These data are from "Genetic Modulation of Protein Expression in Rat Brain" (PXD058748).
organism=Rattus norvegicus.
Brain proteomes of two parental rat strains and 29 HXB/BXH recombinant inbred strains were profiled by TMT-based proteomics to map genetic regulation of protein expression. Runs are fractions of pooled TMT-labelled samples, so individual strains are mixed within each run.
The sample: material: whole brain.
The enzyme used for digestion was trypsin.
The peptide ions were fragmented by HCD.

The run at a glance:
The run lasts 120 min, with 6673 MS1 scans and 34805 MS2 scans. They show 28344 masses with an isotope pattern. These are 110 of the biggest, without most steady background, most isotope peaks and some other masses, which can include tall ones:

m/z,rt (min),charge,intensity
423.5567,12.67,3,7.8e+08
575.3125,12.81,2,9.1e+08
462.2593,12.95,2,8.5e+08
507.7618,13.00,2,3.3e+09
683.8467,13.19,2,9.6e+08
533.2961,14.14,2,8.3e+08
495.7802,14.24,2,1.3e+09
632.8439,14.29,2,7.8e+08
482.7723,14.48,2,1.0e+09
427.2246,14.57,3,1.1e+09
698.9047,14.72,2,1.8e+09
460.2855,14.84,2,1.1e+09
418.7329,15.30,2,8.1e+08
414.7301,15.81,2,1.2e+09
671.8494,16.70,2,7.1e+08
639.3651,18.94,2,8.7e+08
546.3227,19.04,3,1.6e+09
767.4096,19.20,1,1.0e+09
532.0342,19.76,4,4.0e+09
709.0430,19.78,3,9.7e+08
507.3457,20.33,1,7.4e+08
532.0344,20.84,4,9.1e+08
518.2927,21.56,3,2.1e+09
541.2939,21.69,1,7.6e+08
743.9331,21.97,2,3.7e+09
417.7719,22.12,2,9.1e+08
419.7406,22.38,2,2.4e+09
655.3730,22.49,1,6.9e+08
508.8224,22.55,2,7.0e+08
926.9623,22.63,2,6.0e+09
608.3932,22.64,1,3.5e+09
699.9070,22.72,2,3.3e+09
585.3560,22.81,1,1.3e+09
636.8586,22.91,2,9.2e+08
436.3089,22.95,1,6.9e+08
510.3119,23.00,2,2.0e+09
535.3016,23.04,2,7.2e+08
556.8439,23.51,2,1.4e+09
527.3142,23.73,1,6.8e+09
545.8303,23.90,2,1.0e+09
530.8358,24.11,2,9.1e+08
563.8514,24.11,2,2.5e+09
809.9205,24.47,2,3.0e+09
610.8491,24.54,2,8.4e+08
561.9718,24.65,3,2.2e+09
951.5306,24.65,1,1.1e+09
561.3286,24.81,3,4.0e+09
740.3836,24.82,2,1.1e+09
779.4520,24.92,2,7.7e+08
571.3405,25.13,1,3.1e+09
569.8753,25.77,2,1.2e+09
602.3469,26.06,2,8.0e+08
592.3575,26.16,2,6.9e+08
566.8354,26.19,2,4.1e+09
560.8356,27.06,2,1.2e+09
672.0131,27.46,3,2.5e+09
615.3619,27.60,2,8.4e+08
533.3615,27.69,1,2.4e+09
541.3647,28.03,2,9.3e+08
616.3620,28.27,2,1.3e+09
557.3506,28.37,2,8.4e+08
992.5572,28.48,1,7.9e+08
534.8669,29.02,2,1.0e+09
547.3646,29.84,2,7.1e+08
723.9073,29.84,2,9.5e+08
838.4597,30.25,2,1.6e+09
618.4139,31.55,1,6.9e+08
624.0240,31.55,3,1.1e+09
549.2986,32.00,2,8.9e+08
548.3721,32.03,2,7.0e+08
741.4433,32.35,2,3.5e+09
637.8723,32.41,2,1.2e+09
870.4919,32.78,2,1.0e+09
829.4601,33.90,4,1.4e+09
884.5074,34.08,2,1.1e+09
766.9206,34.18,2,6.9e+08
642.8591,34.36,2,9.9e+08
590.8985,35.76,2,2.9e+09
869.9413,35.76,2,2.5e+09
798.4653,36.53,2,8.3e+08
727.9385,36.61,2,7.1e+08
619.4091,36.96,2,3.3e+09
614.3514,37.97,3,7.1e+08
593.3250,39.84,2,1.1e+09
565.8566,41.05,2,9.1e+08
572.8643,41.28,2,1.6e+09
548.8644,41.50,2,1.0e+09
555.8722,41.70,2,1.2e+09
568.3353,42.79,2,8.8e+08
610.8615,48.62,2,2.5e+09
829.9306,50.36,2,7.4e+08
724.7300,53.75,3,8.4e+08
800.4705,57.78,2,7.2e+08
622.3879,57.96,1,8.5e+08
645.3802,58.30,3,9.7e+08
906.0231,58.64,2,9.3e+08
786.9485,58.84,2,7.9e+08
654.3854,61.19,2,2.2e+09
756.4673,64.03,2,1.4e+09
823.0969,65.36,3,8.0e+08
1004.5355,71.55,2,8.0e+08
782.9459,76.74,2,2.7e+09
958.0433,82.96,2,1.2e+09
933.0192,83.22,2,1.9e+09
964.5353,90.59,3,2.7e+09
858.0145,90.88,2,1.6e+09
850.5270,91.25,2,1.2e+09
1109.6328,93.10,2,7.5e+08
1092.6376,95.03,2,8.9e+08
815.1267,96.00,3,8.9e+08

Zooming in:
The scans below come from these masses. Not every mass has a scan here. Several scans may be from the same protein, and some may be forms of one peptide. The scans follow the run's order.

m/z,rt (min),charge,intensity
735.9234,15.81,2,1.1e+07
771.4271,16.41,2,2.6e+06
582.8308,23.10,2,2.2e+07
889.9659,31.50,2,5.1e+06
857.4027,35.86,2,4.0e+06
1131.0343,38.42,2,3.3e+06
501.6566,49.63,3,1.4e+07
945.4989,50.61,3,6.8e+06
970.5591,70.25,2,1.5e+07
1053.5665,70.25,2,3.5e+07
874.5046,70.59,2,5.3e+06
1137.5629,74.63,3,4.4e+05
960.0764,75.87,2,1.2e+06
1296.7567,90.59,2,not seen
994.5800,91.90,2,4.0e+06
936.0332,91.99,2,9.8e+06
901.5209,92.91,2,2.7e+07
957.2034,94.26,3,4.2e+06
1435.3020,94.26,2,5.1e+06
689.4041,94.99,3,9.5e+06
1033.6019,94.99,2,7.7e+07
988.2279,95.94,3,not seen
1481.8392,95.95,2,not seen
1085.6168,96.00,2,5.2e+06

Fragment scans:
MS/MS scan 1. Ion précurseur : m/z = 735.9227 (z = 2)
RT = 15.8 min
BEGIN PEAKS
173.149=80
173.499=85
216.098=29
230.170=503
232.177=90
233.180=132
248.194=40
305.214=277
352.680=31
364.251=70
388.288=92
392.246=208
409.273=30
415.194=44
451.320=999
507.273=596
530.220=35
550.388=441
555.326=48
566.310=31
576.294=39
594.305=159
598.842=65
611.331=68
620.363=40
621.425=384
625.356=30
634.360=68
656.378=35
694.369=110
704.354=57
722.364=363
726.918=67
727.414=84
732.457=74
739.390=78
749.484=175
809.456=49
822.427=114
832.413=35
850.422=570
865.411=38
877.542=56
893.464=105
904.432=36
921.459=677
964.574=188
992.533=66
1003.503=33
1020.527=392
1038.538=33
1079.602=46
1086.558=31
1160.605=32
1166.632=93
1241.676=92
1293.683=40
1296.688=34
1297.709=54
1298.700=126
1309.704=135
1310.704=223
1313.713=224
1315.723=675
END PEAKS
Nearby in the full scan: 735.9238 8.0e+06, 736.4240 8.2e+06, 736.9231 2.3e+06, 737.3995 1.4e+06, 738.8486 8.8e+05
Fragment assignments:
216.098: internal-SQ
305.214: whole tag
364.251: a1
392.246: b1
415.194: internal-SQQA
451.320: y1
507.273: b2
550.388: y2
566.310: a3
576.294: b3-H2O
594.305: b3
621.425: y3
694.369: a4
704.354: b4-H2O
722.364: b4
726.918: parent-H2O²⁺
727.414: parent-NH3²⁺
732.457: y4-NH3
749.484: y4
822.427: a5
832.413: b5-H2O
850.422: b5
877.542: y5
893.464: a6
904.432: b6-NH3
921.459: b6
964.574: y6
992.533: a7
1003.503: b7-NH3
1020.527: b7
1079.602: y7
Peptide candidates:
1) [+304.2071]-SDSQQAVK[+304.2071]	99%

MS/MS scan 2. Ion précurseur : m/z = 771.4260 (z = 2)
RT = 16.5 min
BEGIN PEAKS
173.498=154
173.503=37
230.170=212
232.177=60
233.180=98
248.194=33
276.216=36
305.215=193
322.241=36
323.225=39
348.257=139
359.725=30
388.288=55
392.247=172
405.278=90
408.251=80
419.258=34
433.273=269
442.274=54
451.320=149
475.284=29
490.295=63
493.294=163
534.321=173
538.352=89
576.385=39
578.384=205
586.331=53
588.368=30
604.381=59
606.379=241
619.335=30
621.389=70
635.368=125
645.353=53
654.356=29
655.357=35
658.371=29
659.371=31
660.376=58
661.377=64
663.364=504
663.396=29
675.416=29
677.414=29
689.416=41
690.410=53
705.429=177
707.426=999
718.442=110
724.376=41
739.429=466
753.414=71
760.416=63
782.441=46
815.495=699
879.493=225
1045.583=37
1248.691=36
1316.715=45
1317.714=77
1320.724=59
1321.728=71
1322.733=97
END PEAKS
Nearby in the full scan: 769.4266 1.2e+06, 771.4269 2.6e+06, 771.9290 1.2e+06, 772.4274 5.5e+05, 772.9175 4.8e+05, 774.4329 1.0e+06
Fragment assignments:
305.215: whole tag
405.278: a1
433.273: b1
451.320: y1
534.321: b2
538.352: y2
621.389: y3-CH4SO
635.368: a3
645.353: b3-H2O
663.364: b3
718.442: y4-CH4SO
739.429: parent-CH4SO²⁺
760.416: b4
782.441: y4
815.495: y5-CH4SO
879.493: y5
1045.583: y7-CH4SO
Peptide candidates:
1) [+304.2071]-QTEPPM[+15.9949]SK[+304.2071]	99%

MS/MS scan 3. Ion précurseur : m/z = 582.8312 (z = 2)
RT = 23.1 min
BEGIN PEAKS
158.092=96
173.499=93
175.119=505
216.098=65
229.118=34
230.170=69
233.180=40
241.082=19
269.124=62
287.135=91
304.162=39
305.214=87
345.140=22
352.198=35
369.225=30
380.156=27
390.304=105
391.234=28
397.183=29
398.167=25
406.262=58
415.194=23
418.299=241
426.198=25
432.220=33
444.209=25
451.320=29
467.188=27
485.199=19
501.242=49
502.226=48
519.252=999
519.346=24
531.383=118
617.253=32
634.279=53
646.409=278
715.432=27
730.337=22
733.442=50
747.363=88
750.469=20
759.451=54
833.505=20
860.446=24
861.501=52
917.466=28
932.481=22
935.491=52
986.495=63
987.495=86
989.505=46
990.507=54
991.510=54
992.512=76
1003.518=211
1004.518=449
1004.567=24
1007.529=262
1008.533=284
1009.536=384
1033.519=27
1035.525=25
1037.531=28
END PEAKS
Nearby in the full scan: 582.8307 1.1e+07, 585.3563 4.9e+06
Fragment assignments:
158.092: y1-NH3
175.119: y1
216.098: internal-SQ
229.118: internal-LD
287.135: y2-NH3
304.162: y2
305.214: whole tag
345.140: internal-SQE
390.304: a1
415.194: y3-NH3
418.299: b1
432.220: y3
444.209: internal-LDSQ
501.242: y4-H2O
502.226: y4-NH3
519.252: y4
531.383: b2
617.253: y5-NH3
634.279: y5
646.409: b3
715.432: b4-H2O
730.337: y6-NH3
733.442: b4
747.363: y6
833.505: a5
861.501: b5
Peptide candidates:
1) [+304.2071]-ILDSQER	95%

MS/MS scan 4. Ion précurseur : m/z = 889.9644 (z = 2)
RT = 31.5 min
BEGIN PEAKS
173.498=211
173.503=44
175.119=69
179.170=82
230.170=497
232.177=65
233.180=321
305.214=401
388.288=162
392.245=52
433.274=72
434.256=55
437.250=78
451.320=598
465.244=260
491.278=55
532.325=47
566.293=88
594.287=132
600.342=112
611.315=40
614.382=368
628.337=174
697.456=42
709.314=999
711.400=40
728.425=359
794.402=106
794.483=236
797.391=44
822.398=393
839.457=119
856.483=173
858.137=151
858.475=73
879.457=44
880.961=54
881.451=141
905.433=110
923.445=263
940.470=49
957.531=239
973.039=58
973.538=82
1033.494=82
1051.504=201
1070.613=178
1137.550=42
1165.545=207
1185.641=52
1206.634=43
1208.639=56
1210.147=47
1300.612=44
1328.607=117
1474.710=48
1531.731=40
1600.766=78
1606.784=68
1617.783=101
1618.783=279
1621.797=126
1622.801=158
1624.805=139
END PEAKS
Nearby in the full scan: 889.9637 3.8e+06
Fragment assignments:
305.214: whole tag
437.250: a1
451.320: y1
465.244: b1
566.293: a2
594.287: b2
614.382: y2
709.314: b3
711.400: y3-NH3
728.425: y3
794.402: a4
822.398: b4
839.457: y4-NH3
856.483: y4
880.961: parent-H2O²⁺
881.451: parent-NH3²⁺
905.433: b5-H2O
923.445: b5
957.531: y5
1033.494: b6-H2O
1051.504: b6
1070.613: y6
1137.550: a7
1165.545: b7
1185.641: y7
1300.612: a8
1328.607: b8
Peptide candidates:
1) [+304.2071]-C[+57.0215]EDITQNYK[+304.2071]	99%

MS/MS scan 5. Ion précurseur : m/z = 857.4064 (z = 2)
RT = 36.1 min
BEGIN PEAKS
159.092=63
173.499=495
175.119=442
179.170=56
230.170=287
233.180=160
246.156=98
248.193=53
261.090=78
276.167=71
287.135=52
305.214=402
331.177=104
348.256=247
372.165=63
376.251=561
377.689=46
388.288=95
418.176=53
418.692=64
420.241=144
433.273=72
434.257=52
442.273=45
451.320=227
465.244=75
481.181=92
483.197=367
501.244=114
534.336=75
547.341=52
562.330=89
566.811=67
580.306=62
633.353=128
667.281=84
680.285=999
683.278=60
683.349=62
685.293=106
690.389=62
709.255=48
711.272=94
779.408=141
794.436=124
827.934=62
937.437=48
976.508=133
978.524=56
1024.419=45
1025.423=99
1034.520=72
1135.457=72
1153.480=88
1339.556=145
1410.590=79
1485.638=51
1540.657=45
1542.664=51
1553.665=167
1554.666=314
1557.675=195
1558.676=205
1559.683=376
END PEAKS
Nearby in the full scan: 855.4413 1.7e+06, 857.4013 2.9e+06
Fragment assignments:
159.092: imm(W)
175.119: y1
287.135: y2-NH3
305.214: whole tag
348.256: a1
372.165: internal-WQG
376.251: b1
418.176: y3-NH3
534.336: a2
562.330: b2
680.285: y6
690.389: b3
1024.419: y10
1034.520: b7
1135.457: y11-NH3
Peptide candidates:
1) [+304.2071]-AWQGTADGGMMER	90%

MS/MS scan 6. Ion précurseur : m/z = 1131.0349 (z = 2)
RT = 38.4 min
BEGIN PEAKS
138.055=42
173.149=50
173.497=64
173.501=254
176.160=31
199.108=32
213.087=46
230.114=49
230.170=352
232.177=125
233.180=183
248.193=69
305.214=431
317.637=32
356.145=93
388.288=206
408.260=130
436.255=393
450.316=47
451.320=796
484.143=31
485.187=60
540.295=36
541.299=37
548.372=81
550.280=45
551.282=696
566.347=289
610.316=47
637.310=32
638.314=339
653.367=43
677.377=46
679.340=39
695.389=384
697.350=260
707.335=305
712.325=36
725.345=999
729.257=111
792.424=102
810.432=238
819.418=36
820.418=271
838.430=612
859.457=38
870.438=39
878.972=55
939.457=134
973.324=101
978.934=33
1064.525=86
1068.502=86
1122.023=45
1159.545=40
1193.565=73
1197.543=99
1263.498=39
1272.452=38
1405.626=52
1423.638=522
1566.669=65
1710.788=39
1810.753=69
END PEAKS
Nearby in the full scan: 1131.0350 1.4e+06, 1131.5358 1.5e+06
Fragment assignments:
305.214: whole tag
356.145: internal-PEE
408.260: a1
436.255: b1
451.320: y1
485.187: internal-PEEE
551.282: b2
566.347: y2
610.316: a3
638.314: b3
677.377: y3-H2O
695.389: y3
697.350: a4
707.335: b4-H2O
712.325: y9²⁺
725.345: b4
729.257: internal-PEEEED
810.432: a5
820.418: b5-H2O
838.430: b5
939.457: y5
1064.525: b7
1068.502: y6
1122.023: parent-H2O²⁺
1193.565: b8
1197.543: y7
1405.626: y9-H2O
1423.638: y9
1566.669: b11
1710.788: y12
1810.753: b13
Peptide candidates:
1) [+304.2071]-MDSSLPEEEEDEDK[+304.2071]	99%

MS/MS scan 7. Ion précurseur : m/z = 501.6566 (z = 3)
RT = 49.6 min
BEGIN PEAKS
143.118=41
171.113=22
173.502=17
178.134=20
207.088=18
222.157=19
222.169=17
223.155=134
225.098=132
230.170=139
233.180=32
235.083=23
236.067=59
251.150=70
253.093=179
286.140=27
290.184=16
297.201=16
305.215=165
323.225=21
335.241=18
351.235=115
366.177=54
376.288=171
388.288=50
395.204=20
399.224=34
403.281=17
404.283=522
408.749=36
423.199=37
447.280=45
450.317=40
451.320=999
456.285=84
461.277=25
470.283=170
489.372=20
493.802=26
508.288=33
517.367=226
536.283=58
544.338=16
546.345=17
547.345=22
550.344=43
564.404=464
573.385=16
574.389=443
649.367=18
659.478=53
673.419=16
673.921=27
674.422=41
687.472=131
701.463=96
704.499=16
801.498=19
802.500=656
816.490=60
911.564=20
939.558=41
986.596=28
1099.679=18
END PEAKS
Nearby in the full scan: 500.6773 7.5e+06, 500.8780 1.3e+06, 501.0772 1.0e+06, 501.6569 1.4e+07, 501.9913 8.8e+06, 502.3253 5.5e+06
Fragment assignments:
143.118: internal-IG-CO
171.113: internal-IG
223.155: internal-HI-CO
225.098: internal-DH-CO
251.150: internal-HI
253.093: internal-DH
286.140: internal-GID
305.215: whole tag
351.235: y3²⁺
366.177: internal-IDH
376.288: a1
399.224: internal-IGID
404.283: b1
408.749: y4²⁺
423.199: internal-GIDH
451.320: y1
456.285: y5-H2O²⁺
461.277: b6-H2O²⁺
470.283: b6²⁺
489.372: a2
493.802: y6²⁺
517.367: b2
550.344: y7²⁺
564.404: y2
574.389: b3
659.478: a4
687.472: b4
701.463: y3
802.500: b5
816.490: y4
911.564: y5-H2O
939.558: b6
986.596: y6
1099.679: y7
Peptide candidates:
1) [+304.2071]-VIGIDHIK[+304.2071]	99%

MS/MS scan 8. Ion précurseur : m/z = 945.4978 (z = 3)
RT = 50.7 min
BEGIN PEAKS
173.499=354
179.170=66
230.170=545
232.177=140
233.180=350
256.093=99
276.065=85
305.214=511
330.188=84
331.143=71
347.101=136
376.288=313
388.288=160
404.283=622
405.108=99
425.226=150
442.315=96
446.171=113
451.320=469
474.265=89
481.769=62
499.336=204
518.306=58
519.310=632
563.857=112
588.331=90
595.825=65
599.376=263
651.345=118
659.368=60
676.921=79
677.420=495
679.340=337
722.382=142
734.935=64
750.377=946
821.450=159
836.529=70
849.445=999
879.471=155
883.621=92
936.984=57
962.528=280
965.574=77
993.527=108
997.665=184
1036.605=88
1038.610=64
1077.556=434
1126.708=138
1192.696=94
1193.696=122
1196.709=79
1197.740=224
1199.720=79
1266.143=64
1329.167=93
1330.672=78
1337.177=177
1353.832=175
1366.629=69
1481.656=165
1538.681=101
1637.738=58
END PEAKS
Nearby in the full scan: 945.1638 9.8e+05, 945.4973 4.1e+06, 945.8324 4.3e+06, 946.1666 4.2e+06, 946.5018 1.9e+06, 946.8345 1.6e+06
Fragment assignments:
276.065: internal-DC[+57.0215]
305.214: whole tag
331.143: internal-C[+57.0215]AV
347.101: internal-DC[+57.0215]A
376.288: a1
404.283: b1
405.108: internal-DC[+57.0215]E
442.315: y2²⁺
446.171: internal-DC[+57.0215]AV
451.320: y1
499.336: y3²⁺
519.310: b2
563.857: y4²⁺
599.376: y5²⁺
651.345: a3
677.420: y7²⁺
679.340: b3
722.382: a4
734.935: y8²⁺
750.377: b4
821.450: a5
849.445: b5
879.471: y10²⁺
883.621: y2
936.984: y11²⁺
962.528: b6
993.527: y12²⁺
997.665: y3
1077.556: b7
1126.708: y4
1197.740: y5
1353.832: y7
1366.629: b9
1481.656: b10
1538.681: b11
1637.738: b12
Peptide candidates:
1) [+304.2071]-VDC[+57.0215]AVLDC[+57.0215]EDGVAENK[+304.2071]K[+304.2071]	99%

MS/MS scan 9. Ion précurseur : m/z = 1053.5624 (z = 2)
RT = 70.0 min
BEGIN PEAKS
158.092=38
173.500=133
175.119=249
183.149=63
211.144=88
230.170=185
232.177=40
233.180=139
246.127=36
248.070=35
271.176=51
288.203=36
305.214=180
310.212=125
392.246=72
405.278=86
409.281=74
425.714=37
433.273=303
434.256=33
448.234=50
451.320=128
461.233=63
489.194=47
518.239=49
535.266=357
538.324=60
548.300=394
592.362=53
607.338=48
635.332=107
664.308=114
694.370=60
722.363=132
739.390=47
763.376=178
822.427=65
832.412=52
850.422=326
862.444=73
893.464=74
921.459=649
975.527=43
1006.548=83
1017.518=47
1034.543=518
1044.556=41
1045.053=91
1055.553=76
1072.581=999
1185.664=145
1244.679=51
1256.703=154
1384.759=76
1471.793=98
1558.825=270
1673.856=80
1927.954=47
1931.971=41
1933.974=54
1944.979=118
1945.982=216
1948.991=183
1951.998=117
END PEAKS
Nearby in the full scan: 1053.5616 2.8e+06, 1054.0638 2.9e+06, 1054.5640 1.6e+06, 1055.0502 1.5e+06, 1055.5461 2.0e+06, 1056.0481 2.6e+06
Fragment assignments:
158.092: y1-NH3
175.119: y1
183.149: internal-IP-CO
211.144: internal-IP
248.070: internal-SC[+57.0215]
271.176: y2-NH3
288.203: y2
305.214: whole tag
310.212: internal-PLV
405.278: a1
409.281: internal-PLVV
433.273: b1
448.234: y3
518.239: y4-NH3
535.266: y4
538.324: internal-PLVVE
548.300: b2
607.338: a3
635.332: b3
664.308: y5
694.370: a4
722.363: b4
763.376: y6
822.427: a5
832.412: b5-H2O
850.422: b5
862.444: y7
893.464: a6
921.459: b6
975.527: y8
1006.548: a7
1017.518: b7-NH3
1034.543: b7
1044.556: parent-H2O²⁺
1045.053: parent-NH3²⁺
1055.553: y9-NH3
1072.581: y9
1185.664: y10
1244.679: b9
1256.703: y11
1384.759: y12
1471.793: y13
1558.825: y14
1673.856: y15
Peptide candidates:
1) [+304.2071]-QDSSQAIPLVVESC[+57.0215]IR	99%

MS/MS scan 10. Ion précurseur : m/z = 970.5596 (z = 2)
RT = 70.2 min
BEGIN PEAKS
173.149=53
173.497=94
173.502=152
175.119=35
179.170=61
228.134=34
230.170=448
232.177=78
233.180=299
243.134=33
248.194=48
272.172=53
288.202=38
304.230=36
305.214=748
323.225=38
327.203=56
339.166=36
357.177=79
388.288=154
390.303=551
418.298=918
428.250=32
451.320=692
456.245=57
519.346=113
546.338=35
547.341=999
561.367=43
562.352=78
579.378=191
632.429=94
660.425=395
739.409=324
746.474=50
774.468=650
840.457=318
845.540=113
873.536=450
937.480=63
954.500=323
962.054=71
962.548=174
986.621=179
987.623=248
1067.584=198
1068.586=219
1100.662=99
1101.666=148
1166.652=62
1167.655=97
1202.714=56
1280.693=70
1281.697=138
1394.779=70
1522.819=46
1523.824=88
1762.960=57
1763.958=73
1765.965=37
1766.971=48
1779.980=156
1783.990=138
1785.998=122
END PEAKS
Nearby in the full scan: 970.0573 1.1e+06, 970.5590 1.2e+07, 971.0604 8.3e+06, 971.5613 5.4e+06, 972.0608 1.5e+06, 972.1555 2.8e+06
Fragment assignments:
228.134: internal-IN
243.134: internal-EI
305.214: whole tag
327.203: internal-INV
339.166: internal-EIN-H2O
357.177: internal-EIN
390.303: a1
418.298: b1
428.250: internal-VLNT
451.320: y1
456.245: internal-EINV
519.346: a2
547.341: b2
561.367: y2-H2O
562.352: y2-NH3
579.378: y2
632.429: a3
660.425: b3
739.409: y3
746.474: a4
774.468: b4
840.457: y4
845.540: a5
873.536: b5
937.480: y5-NH3
954.500: y5
962.054: parent-NH3²⁺
986.621: b6
1067.584: y6
1068.586: y6 isotope
1100.662: b7
1166.652: y7
1280.693: y8
1522.819: y10
Peptide candidates:
1) [+304.2071]-IEINVLNTC[+57.0215]QK[+304.2071]	99%

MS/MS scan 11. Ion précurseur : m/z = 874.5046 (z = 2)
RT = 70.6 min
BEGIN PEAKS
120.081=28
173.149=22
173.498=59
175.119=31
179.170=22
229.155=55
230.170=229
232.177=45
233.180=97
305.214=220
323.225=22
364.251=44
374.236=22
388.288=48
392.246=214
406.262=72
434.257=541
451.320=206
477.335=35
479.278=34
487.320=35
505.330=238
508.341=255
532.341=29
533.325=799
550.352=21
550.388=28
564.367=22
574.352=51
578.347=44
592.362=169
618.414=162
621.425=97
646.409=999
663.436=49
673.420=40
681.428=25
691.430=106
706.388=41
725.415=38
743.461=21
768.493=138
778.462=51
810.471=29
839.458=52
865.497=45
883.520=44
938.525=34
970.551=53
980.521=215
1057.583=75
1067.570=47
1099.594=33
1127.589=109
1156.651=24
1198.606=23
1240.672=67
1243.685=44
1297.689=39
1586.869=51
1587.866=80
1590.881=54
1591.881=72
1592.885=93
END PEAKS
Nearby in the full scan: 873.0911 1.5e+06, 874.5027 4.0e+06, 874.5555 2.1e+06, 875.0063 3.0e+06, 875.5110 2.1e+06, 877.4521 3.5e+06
Fragment assignments:
120.081: imm(F)
305.214: whole tag
364.251: a1
392.246: b1
451.320: y1
477.335: a2
487.320: b2-H2O
505.330: b2
508.341: y2
564.367: a3
574.352: b3-H2O
592.362: b3
621.425: y3
663.436: a4
673.420: b4-H2O
691.430: b4
768.493: y4
778.462: b5
865.497: b6
883.520: y5
970.551: y6
980.521: b7
1057.583: y7
1099.594: a8
1127.589: b8
1156.651: y8
1240.672: b9
1243.685: y9
1297.689: b10
Peptide candidates:
1) [+304.2071]-SLSVSSDFLGK[+304.2071]	99%

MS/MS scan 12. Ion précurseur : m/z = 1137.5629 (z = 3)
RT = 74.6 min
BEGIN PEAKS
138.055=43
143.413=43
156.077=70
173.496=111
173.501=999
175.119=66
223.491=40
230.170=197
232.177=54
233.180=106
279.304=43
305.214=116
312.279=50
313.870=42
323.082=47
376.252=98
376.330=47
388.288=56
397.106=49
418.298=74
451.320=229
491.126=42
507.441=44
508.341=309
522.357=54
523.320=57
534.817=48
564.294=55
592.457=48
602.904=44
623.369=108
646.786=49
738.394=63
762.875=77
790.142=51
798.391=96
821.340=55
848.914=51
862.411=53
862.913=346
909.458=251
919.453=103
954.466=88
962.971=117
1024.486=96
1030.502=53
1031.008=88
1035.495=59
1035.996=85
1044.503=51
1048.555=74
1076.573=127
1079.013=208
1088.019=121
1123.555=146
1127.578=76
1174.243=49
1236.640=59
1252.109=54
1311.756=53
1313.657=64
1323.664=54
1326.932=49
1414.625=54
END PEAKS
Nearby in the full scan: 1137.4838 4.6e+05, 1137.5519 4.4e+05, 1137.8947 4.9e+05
Fragment assignments:
305.214: whole tag
376.252: b1
451.320: y1
508.341: y2
523.320: b2
564.294: b7²⁺
623.369: y3
738.394: y4
762.875: b11²⁺
798.391: b12²⁺
862.913: b13²⁺
909.458: y6
919.453: b14²⁺
954.466: b15-NH3²⁺
962.971: b15²⁺
1024.486: y7
1035.495: b16-H2O²⁺
1035.996: b16-NH3²⁺
1044.503: b16²⁺
1079.013: b17-H2O²⁺
1088.019: b17²⁺
1123.555: y8
1127.578: b7
1236.640: y9
1323.664: y10
Peptide candidates:
1) [+304.2071]-AFAFDRDEGPNAEISYSIVDGNDDGK[+304.2071]	99%

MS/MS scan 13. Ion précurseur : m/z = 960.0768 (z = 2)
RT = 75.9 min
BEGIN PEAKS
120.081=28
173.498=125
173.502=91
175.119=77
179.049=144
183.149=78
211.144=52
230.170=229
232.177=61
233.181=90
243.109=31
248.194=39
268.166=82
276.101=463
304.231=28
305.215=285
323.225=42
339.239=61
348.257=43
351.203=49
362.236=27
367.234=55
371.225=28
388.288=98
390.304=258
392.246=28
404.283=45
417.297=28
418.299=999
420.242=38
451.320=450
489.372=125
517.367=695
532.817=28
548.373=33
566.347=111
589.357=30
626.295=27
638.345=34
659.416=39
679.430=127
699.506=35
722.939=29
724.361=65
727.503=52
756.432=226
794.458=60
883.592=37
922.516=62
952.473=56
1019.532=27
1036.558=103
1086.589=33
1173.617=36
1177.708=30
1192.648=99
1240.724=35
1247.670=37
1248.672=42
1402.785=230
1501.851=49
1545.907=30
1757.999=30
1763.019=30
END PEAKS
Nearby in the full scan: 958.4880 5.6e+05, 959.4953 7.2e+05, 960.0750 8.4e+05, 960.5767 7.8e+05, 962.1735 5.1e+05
Fragment assignments:
183.149: internal-PL-CO
211.144: internal-PL
243.109: internal-NQ
268.166: internal-PLG
305.215: whole tag
367.234: internal-VPLG
390.304: a1
418.299: b1
451.320: y1
489.372: a2
517.367: b2
566.347: y2
679.430: y3
699.506: a4
727.503: b4
794.458: y4
883.592: b6
922.516: y5
1019.532: y6-NH3
1036.558: y6
1192.648: y8
1240.724: b9
1402.785: y10
1501.851: y11
Peptide candidates:
1) [+304.2071]-LVPLGVNQDLDK[+304.2071]	99%

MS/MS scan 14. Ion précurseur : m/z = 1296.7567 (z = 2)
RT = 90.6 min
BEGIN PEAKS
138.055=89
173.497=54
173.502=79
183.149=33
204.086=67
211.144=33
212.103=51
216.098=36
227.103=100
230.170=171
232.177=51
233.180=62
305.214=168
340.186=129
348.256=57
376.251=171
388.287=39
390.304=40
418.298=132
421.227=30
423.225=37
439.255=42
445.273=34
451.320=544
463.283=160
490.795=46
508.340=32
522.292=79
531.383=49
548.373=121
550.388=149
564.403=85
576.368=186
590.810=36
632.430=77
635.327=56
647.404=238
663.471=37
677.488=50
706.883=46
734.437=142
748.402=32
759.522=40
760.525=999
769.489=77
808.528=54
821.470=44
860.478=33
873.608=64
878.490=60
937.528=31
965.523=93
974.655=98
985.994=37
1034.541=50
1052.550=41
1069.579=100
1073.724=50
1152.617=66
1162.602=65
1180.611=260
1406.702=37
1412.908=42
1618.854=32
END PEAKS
Fragment assignments:
183.149: internal-IP-CO
211.144: internal-IP
216.098: internal-SQ
227.103: internal-PE
305.214: whole tag
340.186: internal-PEL
348.256: a1
376.251: b1
439.255: internal-PELV
445.273: b2-H2O
451.320: y1
463.283: b2
548.373: a3
550.388: y2
576.368: b3
647.404: b4
663.471: y3
734.437: b5
760.525: y4
821.470: b6
860.478: b7-H2O
873.608: y5
878.490: b7
937.528: a8
965.523: b8
974.655: y6
1034.541: b9-H2O
1052.550: b9
1073.724: y7
1152.617: a10
1162.602: b10-H2O
1180.611: b10
1406.702: b12
1412.908: y10
1618.854: b14
Peptide candidates:
1) [+304.2071]-ASLASSGSSQPELVTIPLVK[+304.2071]	99%

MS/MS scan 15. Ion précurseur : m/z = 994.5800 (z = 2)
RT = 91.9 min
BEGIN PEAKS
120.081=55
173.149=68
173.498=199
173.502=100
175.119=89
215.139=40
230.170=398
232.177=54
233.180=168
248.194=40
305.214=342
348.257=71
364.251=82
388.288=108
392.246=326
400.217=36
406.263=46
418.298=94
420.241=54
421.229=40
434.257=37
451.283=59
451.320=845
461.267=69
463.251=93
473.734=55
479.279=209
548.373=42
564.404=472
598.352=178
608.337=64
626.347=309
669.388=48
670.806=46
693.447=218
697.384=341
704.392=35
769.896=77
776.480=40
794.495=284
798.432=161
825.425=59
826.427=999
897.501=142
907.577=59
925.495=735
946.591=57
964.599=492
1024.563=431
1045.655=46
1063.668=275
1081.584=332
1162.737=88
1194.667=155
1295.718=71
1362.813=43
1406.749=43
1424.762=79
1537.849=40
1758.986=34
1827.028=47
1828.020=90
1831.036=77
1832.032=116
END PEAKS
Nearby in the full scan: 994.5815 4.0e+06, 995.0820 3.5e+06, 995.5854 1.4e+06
Fragment assignments:
120.081: imm(F)
215.139: internal-LT
305.214: whole tag
364.251: a1
392.246: b1
451.283: a2
451.320: y1
461.267: b2-H2O
479.279: b2
564.404: y2
598.352: a3
608.337: b3-H2O
626.347: b3
669.388: a4
693.447: y3
697.384: b4
776.480: y4-H2O
794.495: y4
798.432: a5
826.427: b5
897.501: a6
907.577: y5
925.495: b6
946.591: y6-H2O
964.599: y6
1024.563: b7
1045.655: y7-H2O
1063.668: y7
1081.584: b8
1162.737: y8
1194.667: b9
1295.718: b10
1362.813: y10
1406.749: b11-H2O
1424.762: b11
1537.849: b12
Peptide candidates:
1) [+304.2071]-SSFAEVVGLTELK[+304.2071]	99%

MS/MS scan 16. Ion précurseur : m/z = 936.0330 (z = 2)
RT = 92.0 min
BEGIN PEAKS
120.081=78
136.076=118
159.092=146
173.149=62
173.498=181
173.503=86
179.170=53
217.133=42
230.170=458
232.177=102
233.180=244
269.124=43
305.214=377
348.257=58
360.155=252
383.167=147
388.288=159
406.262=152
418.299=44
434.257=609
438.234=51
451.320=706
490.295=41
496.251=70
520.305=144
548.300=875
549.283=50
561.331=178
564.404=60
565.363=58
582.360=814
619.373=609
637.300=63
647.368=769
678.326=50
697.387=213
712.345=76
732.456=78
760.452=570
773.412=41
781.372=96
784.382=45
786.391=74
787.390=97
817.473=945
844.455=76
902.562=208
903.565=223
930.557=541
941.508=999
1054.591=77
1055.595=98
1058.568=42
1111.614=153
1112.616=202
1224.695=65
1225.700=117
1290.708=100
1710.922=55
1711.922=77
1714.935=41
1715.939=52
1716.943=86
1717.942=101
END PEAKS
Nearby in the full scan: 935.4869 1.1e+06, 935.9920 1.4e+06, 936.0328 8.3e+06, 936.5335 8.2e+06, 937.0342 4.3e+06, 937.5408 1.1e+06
Fragment assignments:
120.081: imm(F)
305.214: whole tag
360.155: internal-PFD
406.262: a1
434.257: b1
451.320: y1
520.305: a2
548.300: b2
582.360: y2
619.373: a3
647.368: b3
697.387: y3
732.456: a4
760.452: b4
817.473: b5
844.455: y4
902.562: a6
903.565: a6 isotope
930.557: b6
941.508: y5
1054.591: y6
1055.595: y6 isotope
1111.614: y7
1112.616: y7 isotope
1224.695: y8
Peptide candidates:
1) [+304.2071]-ENVLGLPFDMK[+304.2071]	99%

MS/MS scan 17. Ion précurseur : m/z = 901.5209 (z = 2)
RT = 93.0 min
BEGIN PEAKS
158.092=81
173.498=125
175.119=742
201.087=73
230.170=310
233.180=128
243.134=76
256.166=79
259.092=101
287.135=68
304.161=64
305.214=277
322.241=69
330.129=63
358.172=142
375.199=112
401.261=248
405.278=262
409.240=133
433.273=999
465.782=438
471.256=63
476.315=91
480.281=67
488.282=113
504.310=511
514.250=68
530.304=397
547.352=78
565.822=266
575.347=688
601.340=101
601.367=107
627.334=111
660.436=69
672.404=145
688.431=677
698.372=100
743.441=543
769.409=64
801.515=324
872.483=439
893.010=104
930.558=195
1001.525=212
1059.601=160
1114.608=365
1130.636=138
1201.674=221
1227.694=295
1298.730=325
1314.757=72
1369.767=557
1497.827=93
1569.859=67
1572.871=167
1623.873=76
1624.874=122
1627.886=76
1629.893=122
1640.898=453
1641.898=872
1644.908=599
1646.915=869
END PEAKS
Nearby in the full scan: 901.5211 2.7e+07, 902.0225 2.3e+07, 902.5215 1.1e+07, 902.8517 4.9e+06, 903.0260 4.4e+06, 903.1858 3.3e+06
Fragment assignments:
158.092: y1-NH3
175.119: y1
201.087: internal-EA
243.134: internal-LE
256.166: internal-AAL
259.092: internal-EE
287.135: y2-NH3
304.161: y2
305.214: whole tag
330.129: internal-EEA
358.172: y3-NH3
375.199: y3
405.278: a1
433.273: b1
471.256: y4-NH3
476.315: a2
488.282: y4
504.310: b2
547.352: a3
575.347: b3
601.367: y5
660.436: a4
672.404: y6
688.431: b4
743.441: y7
801.515: b5
872.483: y8
893.010: parent-NH3²⁺
930.558: b6
1001.525: y9
1059.601: b7
1114.608: y10
1130.636: b8
1201.674: b9
1227.694: y11
1298.730: y12
1314.757: b10
1369.767: y13
Peptide candidates:
1) [+304.2071]-QAALLEEAALLAER	99%

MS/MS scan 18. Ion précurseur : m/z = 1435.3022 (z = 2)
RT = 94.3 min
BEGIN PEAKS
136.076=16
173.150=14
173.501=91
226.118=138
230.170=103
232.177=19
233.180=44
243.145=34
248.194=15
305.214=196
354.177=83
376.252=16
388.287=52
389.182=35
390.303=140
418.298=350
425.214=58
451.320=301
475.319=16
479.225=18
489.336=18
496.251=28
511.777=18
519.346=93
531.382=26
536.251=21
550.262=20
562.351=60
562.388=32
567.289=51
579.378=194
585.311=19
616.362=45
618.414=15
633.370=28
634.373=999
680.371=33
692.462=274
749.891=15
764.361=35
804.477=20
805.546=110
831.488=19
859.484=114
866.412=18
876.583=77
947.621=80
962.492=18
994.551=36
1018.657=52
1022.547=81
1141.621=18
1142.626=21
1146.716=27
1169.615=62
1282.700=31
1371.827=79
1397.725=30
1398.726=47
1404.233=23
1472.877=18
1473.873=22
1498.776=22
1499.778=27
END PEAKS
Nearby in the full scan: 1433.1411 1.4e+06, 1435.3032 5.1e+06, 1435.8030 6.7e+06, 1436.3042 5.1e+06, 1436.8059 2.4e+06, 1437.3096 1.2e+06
Fragment assignments:
136.076: imm(Y)
226.118: internal-PQ
305.214: whole tag
354.177: internal-PQQ
389.182: internal-PQY
390.303: a1
418.298: b1
425.214: internal-PQQA
451.320: y1
496.251: internal-PQQAA
519.346: b2
536.251: internal-PQYF
562.351: y2-NH3
567.289: internal-PQQAAA
579.378: y2
616.362: b3-H2O
634.373: b3
692.462: y3
764.361: internal-PQYFLD
805.546: y4
831.488: a5
859.484: b5
876.583: y5
947.621: y6
994.551: a6
1018.657: y7
1022.547: b6
1141.621: a7
1142.626: a7 isotope
1146.716: y8
1169.615: b7
1282.700: b8
1371.827: y10
1397.725: b9
1398.726: b9 isotope
1472.877: y11
1473.873: y11 isotope
1498.776: b10
1499.778: b10 isotope
Peptide candidates:
1) [+304.2071]-ITDPQYFLDTPQQAAAILQK[+304.2071]	99%

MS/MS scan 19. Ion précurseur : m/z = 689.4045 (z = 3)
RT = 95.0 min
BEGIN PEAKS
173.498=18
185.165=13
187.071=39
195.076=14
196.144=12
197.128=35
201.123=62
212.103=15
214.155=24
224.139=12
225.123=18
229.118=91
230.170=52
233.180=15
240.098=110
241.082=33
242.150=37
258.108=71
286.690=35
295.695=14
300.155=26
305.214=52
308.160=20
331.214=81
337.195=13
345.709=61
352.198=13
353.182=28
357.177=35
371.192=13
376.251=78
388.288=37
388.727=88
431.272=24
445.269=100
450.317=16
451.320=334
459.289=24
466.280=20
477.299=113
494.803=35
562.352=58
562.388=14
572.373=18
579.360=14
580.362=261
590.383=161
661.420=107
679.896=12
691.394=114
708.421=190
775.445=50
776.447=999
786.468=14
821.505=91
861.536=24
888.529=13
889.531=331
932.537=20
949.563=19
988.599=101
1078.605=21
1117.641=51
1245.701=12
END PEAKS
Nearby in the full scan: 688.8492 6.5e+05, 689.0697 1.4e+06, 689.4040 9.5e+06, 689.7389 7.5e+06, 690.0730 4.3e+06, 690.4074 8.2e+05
Fragment assignments:
187.071: internal-AD
201.123: internal-DI-CO
214.155: internal-QL-CO
229.118: internal-DI
240.098: internal-EQ-H2O
242.150: internal-QL
258.108: internal-EQ
300.155: internal-LAD
305.214: whole tag
345.709: y3-H2O²⁺
353.182: internal-EQL-H2O
357.177: internal-VEQ
371.192: internal-EQL
376.251: b1
451.320: y1
459.289: b2-H2O
466.280: y5-H2O²⁺
477.299: b2
562.352: y2-H2O
562.388: a3
572.373: b3-H2O
580.362: y2
590.383: b3
661.420: b4
691.394: y3-NH3
708.421: y3
776.447: b5
821.505: y4
861.536: a6
889.531: b6
932.537: y5-NH3
949.563: y5
988.599: b7
1078.605: y6
1117.641: b8
1245.701: b9
Peptide candidates:
1) [+304.2071]-ATLADIVEQLQEK[+304.2071]	99%

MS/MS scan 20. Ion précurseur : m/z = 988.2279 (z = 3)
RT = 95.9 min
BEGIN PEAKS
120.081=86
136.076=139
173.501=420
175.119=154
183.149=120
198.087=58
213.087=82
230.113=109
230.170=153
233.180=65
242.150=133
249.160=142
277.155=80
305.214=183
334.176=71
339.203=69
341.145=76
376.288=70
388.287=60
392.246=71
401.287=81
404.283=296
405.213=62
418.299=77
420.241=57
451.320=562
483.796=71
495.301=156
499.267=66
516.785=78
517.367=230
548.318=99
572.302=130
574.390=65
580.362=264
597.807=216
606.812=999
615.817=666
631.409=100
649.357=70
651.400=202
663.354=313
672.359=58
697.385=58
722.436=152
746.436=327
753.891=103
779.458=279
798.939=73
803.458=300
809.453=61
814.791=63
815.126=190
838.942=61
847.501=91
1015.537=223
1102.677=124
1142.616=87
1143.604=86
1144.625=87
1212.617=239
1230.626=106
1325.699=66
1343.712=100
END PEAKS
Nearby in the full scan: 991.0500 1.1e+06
Fragment assignments:
136.076: imm(Y)
213.087: internal-PD
242.150: internal-IGA
249.160: internal-IY-CO
277.155: internal-IY
305.214: whole tag
334.176: internal-YIG
339.203: internal-PLGA
341.145: internal-PDQ
376.288: a1
404.283: b1
405.213: internal-YIGA
451.320: y1
495.301: y7²⁺
517.367: b2
574.390: b3
580.362: y2
631.409: b4
651.400: y3
722.436: y4
746.436: b5
779.458: y5
803.458: b6
1015.537: b8
1102.677: y8
1143.604: b9
1212.617: b10-H2O
1230.626: b10
1325.699: b11-H2O
1343.712: b11
Peptide candidates:
1) [+304.2071]-VLGGDGPDQSIYIGAIIPLGAAEK[+304.2071]	99%

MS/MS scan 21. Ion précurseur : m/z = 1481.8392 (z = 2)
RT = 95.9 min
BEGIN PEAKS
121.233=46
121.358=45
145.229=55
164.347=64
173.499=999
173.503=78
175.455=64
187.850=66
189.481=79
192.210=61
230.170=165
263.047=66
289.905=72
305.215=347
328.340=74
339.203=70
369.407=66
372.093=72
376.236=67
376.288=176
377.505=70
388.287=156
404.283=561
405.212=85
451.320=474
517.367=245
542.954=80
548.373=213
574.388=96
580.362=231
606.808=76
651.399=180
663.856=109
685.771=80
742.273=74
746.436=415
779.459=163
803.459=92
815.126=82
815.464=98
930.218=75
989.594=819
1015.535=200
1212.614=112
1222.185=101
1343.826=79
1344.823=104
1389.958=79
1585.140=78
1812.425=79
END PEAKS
Same neutral mass as scan 20, in a different charge state and at about the same time. The peaks in common include that scan's b3, b5, b6, b8, y1, y2, y3 and y5.
Fragment assignments:
305.215: whole tag
339.203: internal-PLGA
376.288: a1
404.283: b1
405.212: internal-YIGA
451.320: y1
517.367: b2
574.388: b3
580.362: y2
651.399: y3
746.436: b5
779.459: y5
803.459: b6
989.594: y7
1015.535: b8
1212.614: b10-H2O
1343.826: y11
1344.823: y11 isotope
Peptide candidates:
1) [+304.2071]-VLGGDGPDQSIYIGAIIPLGAAEK[+304.2071]	99%

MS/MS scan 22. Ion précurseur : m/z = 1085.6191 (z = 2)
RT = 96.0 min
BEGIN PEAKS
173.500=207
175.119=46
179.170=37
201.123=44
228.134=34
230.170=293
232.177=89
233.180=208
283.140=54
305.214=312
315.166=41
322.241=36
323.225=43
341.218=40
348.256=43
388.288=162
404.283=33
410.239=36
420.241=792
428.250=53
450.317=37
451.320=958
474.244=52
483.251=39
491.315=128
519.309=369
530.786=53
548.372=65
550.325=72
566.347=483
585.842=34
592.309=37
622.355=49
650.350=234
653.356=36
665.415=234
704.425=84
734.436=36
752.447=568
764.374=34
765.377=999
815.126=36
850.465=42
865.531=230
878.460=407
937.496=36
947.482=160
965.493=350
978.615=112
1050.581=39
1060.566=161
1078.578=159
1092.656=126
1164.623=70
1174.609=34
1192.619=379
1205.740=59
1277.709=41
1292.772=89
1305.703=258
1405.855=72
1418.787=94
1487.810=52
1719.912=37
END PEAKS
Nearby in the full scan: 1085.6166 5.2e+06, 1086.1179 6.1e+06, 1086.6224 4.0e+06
Fragment assignments:
201.123: internal-LS
228.134: internal-LN
305.214: whole tag
315.166: internal-SLN
341.218: internal-LNL
420.241: b1
428.250: internal-LSLN
451.320: y1
491.315: a2
519.309: b2
566.347: y2
622.355: a3
650.350: b3
665.415: y3
734.436: y4-H2O
752.447: y4
765.377: b4
850.465: a5
865.531: y5
878.460: b5
937.496: a6
947.482: b6-H2O
965.493: b6
978.615: y6
1050.581: a7
1060.566: b7-H2O
1078.578: b7
1092.656: y7
1164.623: a8
1174.609: b8-H2O
1192.619: b8
1205.740: y8
1277.709: a9
1292.772: y9
1305.703: b9
1405.855: y10
1418.787: b10
1487.810: b11-H2O
1719.912: b13
Peptide candidates:
1) [+304.2071]-DVMDLSLNLLSVDK[+304.2071]	99%

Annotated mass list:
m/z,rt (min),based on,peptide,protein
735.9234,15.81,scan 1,[+304.2071]-SDSQQAVK[+304.2071],Snx17
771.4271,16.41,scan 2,[+304.2071]-QTEPPM[+15.9949]SK[+304.2071],Map7d2
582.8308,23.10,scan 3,[+304.2071]-ILDSQER,RCG20857 (A6JDP6)
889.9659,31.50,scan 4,[+304.2071]-C[+57.0215]EDITQNYK[+304.2071],Epb42
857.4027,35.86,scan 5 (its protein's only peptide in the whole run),[+304.2071]-AWQGTADGGMMER,Safb (rests on one peptide)
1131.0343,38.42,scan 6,[+304.2071]-MDSSLPEEEEDEDK[+304.2071],Magi3
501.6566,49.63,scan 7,[+304.2071]-VIGIDHIK[+304.2071],Pcmt1
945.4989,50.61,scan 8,[+304.2071]-VDC[+57.0215]AVLDC[+57.0215]EDGVAENK[+304.2071]K[+304.2071],Clybl
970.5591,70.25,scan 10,[+304.2071]-IEINVLNTC[+57.0215]QK[+304.2071],Map7d2
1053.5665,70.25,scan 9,[+304.2071]-QDSSQAIPLVVESC[+57.0215]IR,Srgap2
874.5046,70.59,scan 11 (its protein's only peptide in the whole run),[+304.2071]-SLSVSSDFLGK[+304.2071],Ccdc88a (rests on one peptide)
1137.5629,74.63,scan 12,[+304.2071]-AFAFDRDEGPNAEISYSIVDGNDDGK[+304.2071],Fat3
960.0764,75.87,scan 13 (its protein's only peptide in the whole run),[+304.2071]-LVPLGVNQDLDK[+304.2071],Brpf1 (rests on one peptide)
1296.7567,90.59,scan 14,[+304.2071]-ASLASSGSSQPELVTIPLVK[+304.2071],Magi3
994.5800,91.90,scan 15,[+304.2071]-SSFAEVVGLTELK[+304.2071],Fat3
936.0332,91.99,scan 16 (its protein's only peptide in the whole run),[+304.2071]-ENVLGLPFDMK[+304.2071],Pla2g7 (rests on one peptide)
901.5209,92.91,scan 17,[+304.2071]-QAALLEEAALLAER,Sptbn4
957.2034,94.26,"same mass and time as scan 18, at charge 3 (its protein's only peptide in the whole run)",[+304.2071]-ITDPQYFLDTPQQAAAILQK[+304.2071],Hyi (rests on one peptide)
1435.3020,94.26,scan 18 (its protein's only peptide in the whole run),[+304.2071]-ITDPQYFLDTPQQAAAILQK[+304.2071],Hyi (rests on one peptide)
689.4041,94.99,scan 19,[+304.2071]-ATLADIVEQLQEK[+304.2071],Sptbn4
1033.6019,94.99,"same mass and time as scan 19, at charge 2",[+304.2071]-ATLADIVEQLQEK[+304.2071],Sptbn4
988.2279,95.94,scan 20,[+304.2071]-VLGGDGPDQSIYIGAIIPLGAAEK[+304.2071],Magi3
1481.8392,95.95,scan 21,[+304.2071]-VLGGDGPDQSIYIGAIIPLGAAEK[+304.2071],Magi3
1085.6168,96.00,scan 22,[+304.2071]-DVMDLSLNLLSVDK[+304.2071],Epb42

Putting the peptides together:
- Scans 2 and 10: 2 peptides of MAP7 domain-containing protein 2 (Map7d2, D4A4L4). These scans cover residues 213-220 and 618-628 of its 763 residues.
- Scans 4 and 22: 2 peptides of Protein 4.2 (Epb42, A6HPL9). These scans cover residues 187-200 and 428-436 of its 689 residues.
- Scans 6, 14, 20 and 21: 3 peptides of Membrane-associated guanylate kinase, WW and PDZ domain-containing protein 3 (Magi3, Q9JK71). These scans cover residues 234-247, 567-586 and 743-766 of its 1470 residues.
- Scans 12 and 15: 2 peptides of Protocadherin Fat 3 (Fat3, Q8R508). These scans cover residues 1277-1302 and 4002-4014 of its 4555 residues.
- Scans 17 and 19: 2 peptides of Spectrin, beta, non-erythrocytic 4 (Sptbn4, A0A0G2K677). These scans cover residues 1082-1095 and 2365-2377 of its 2609 residues.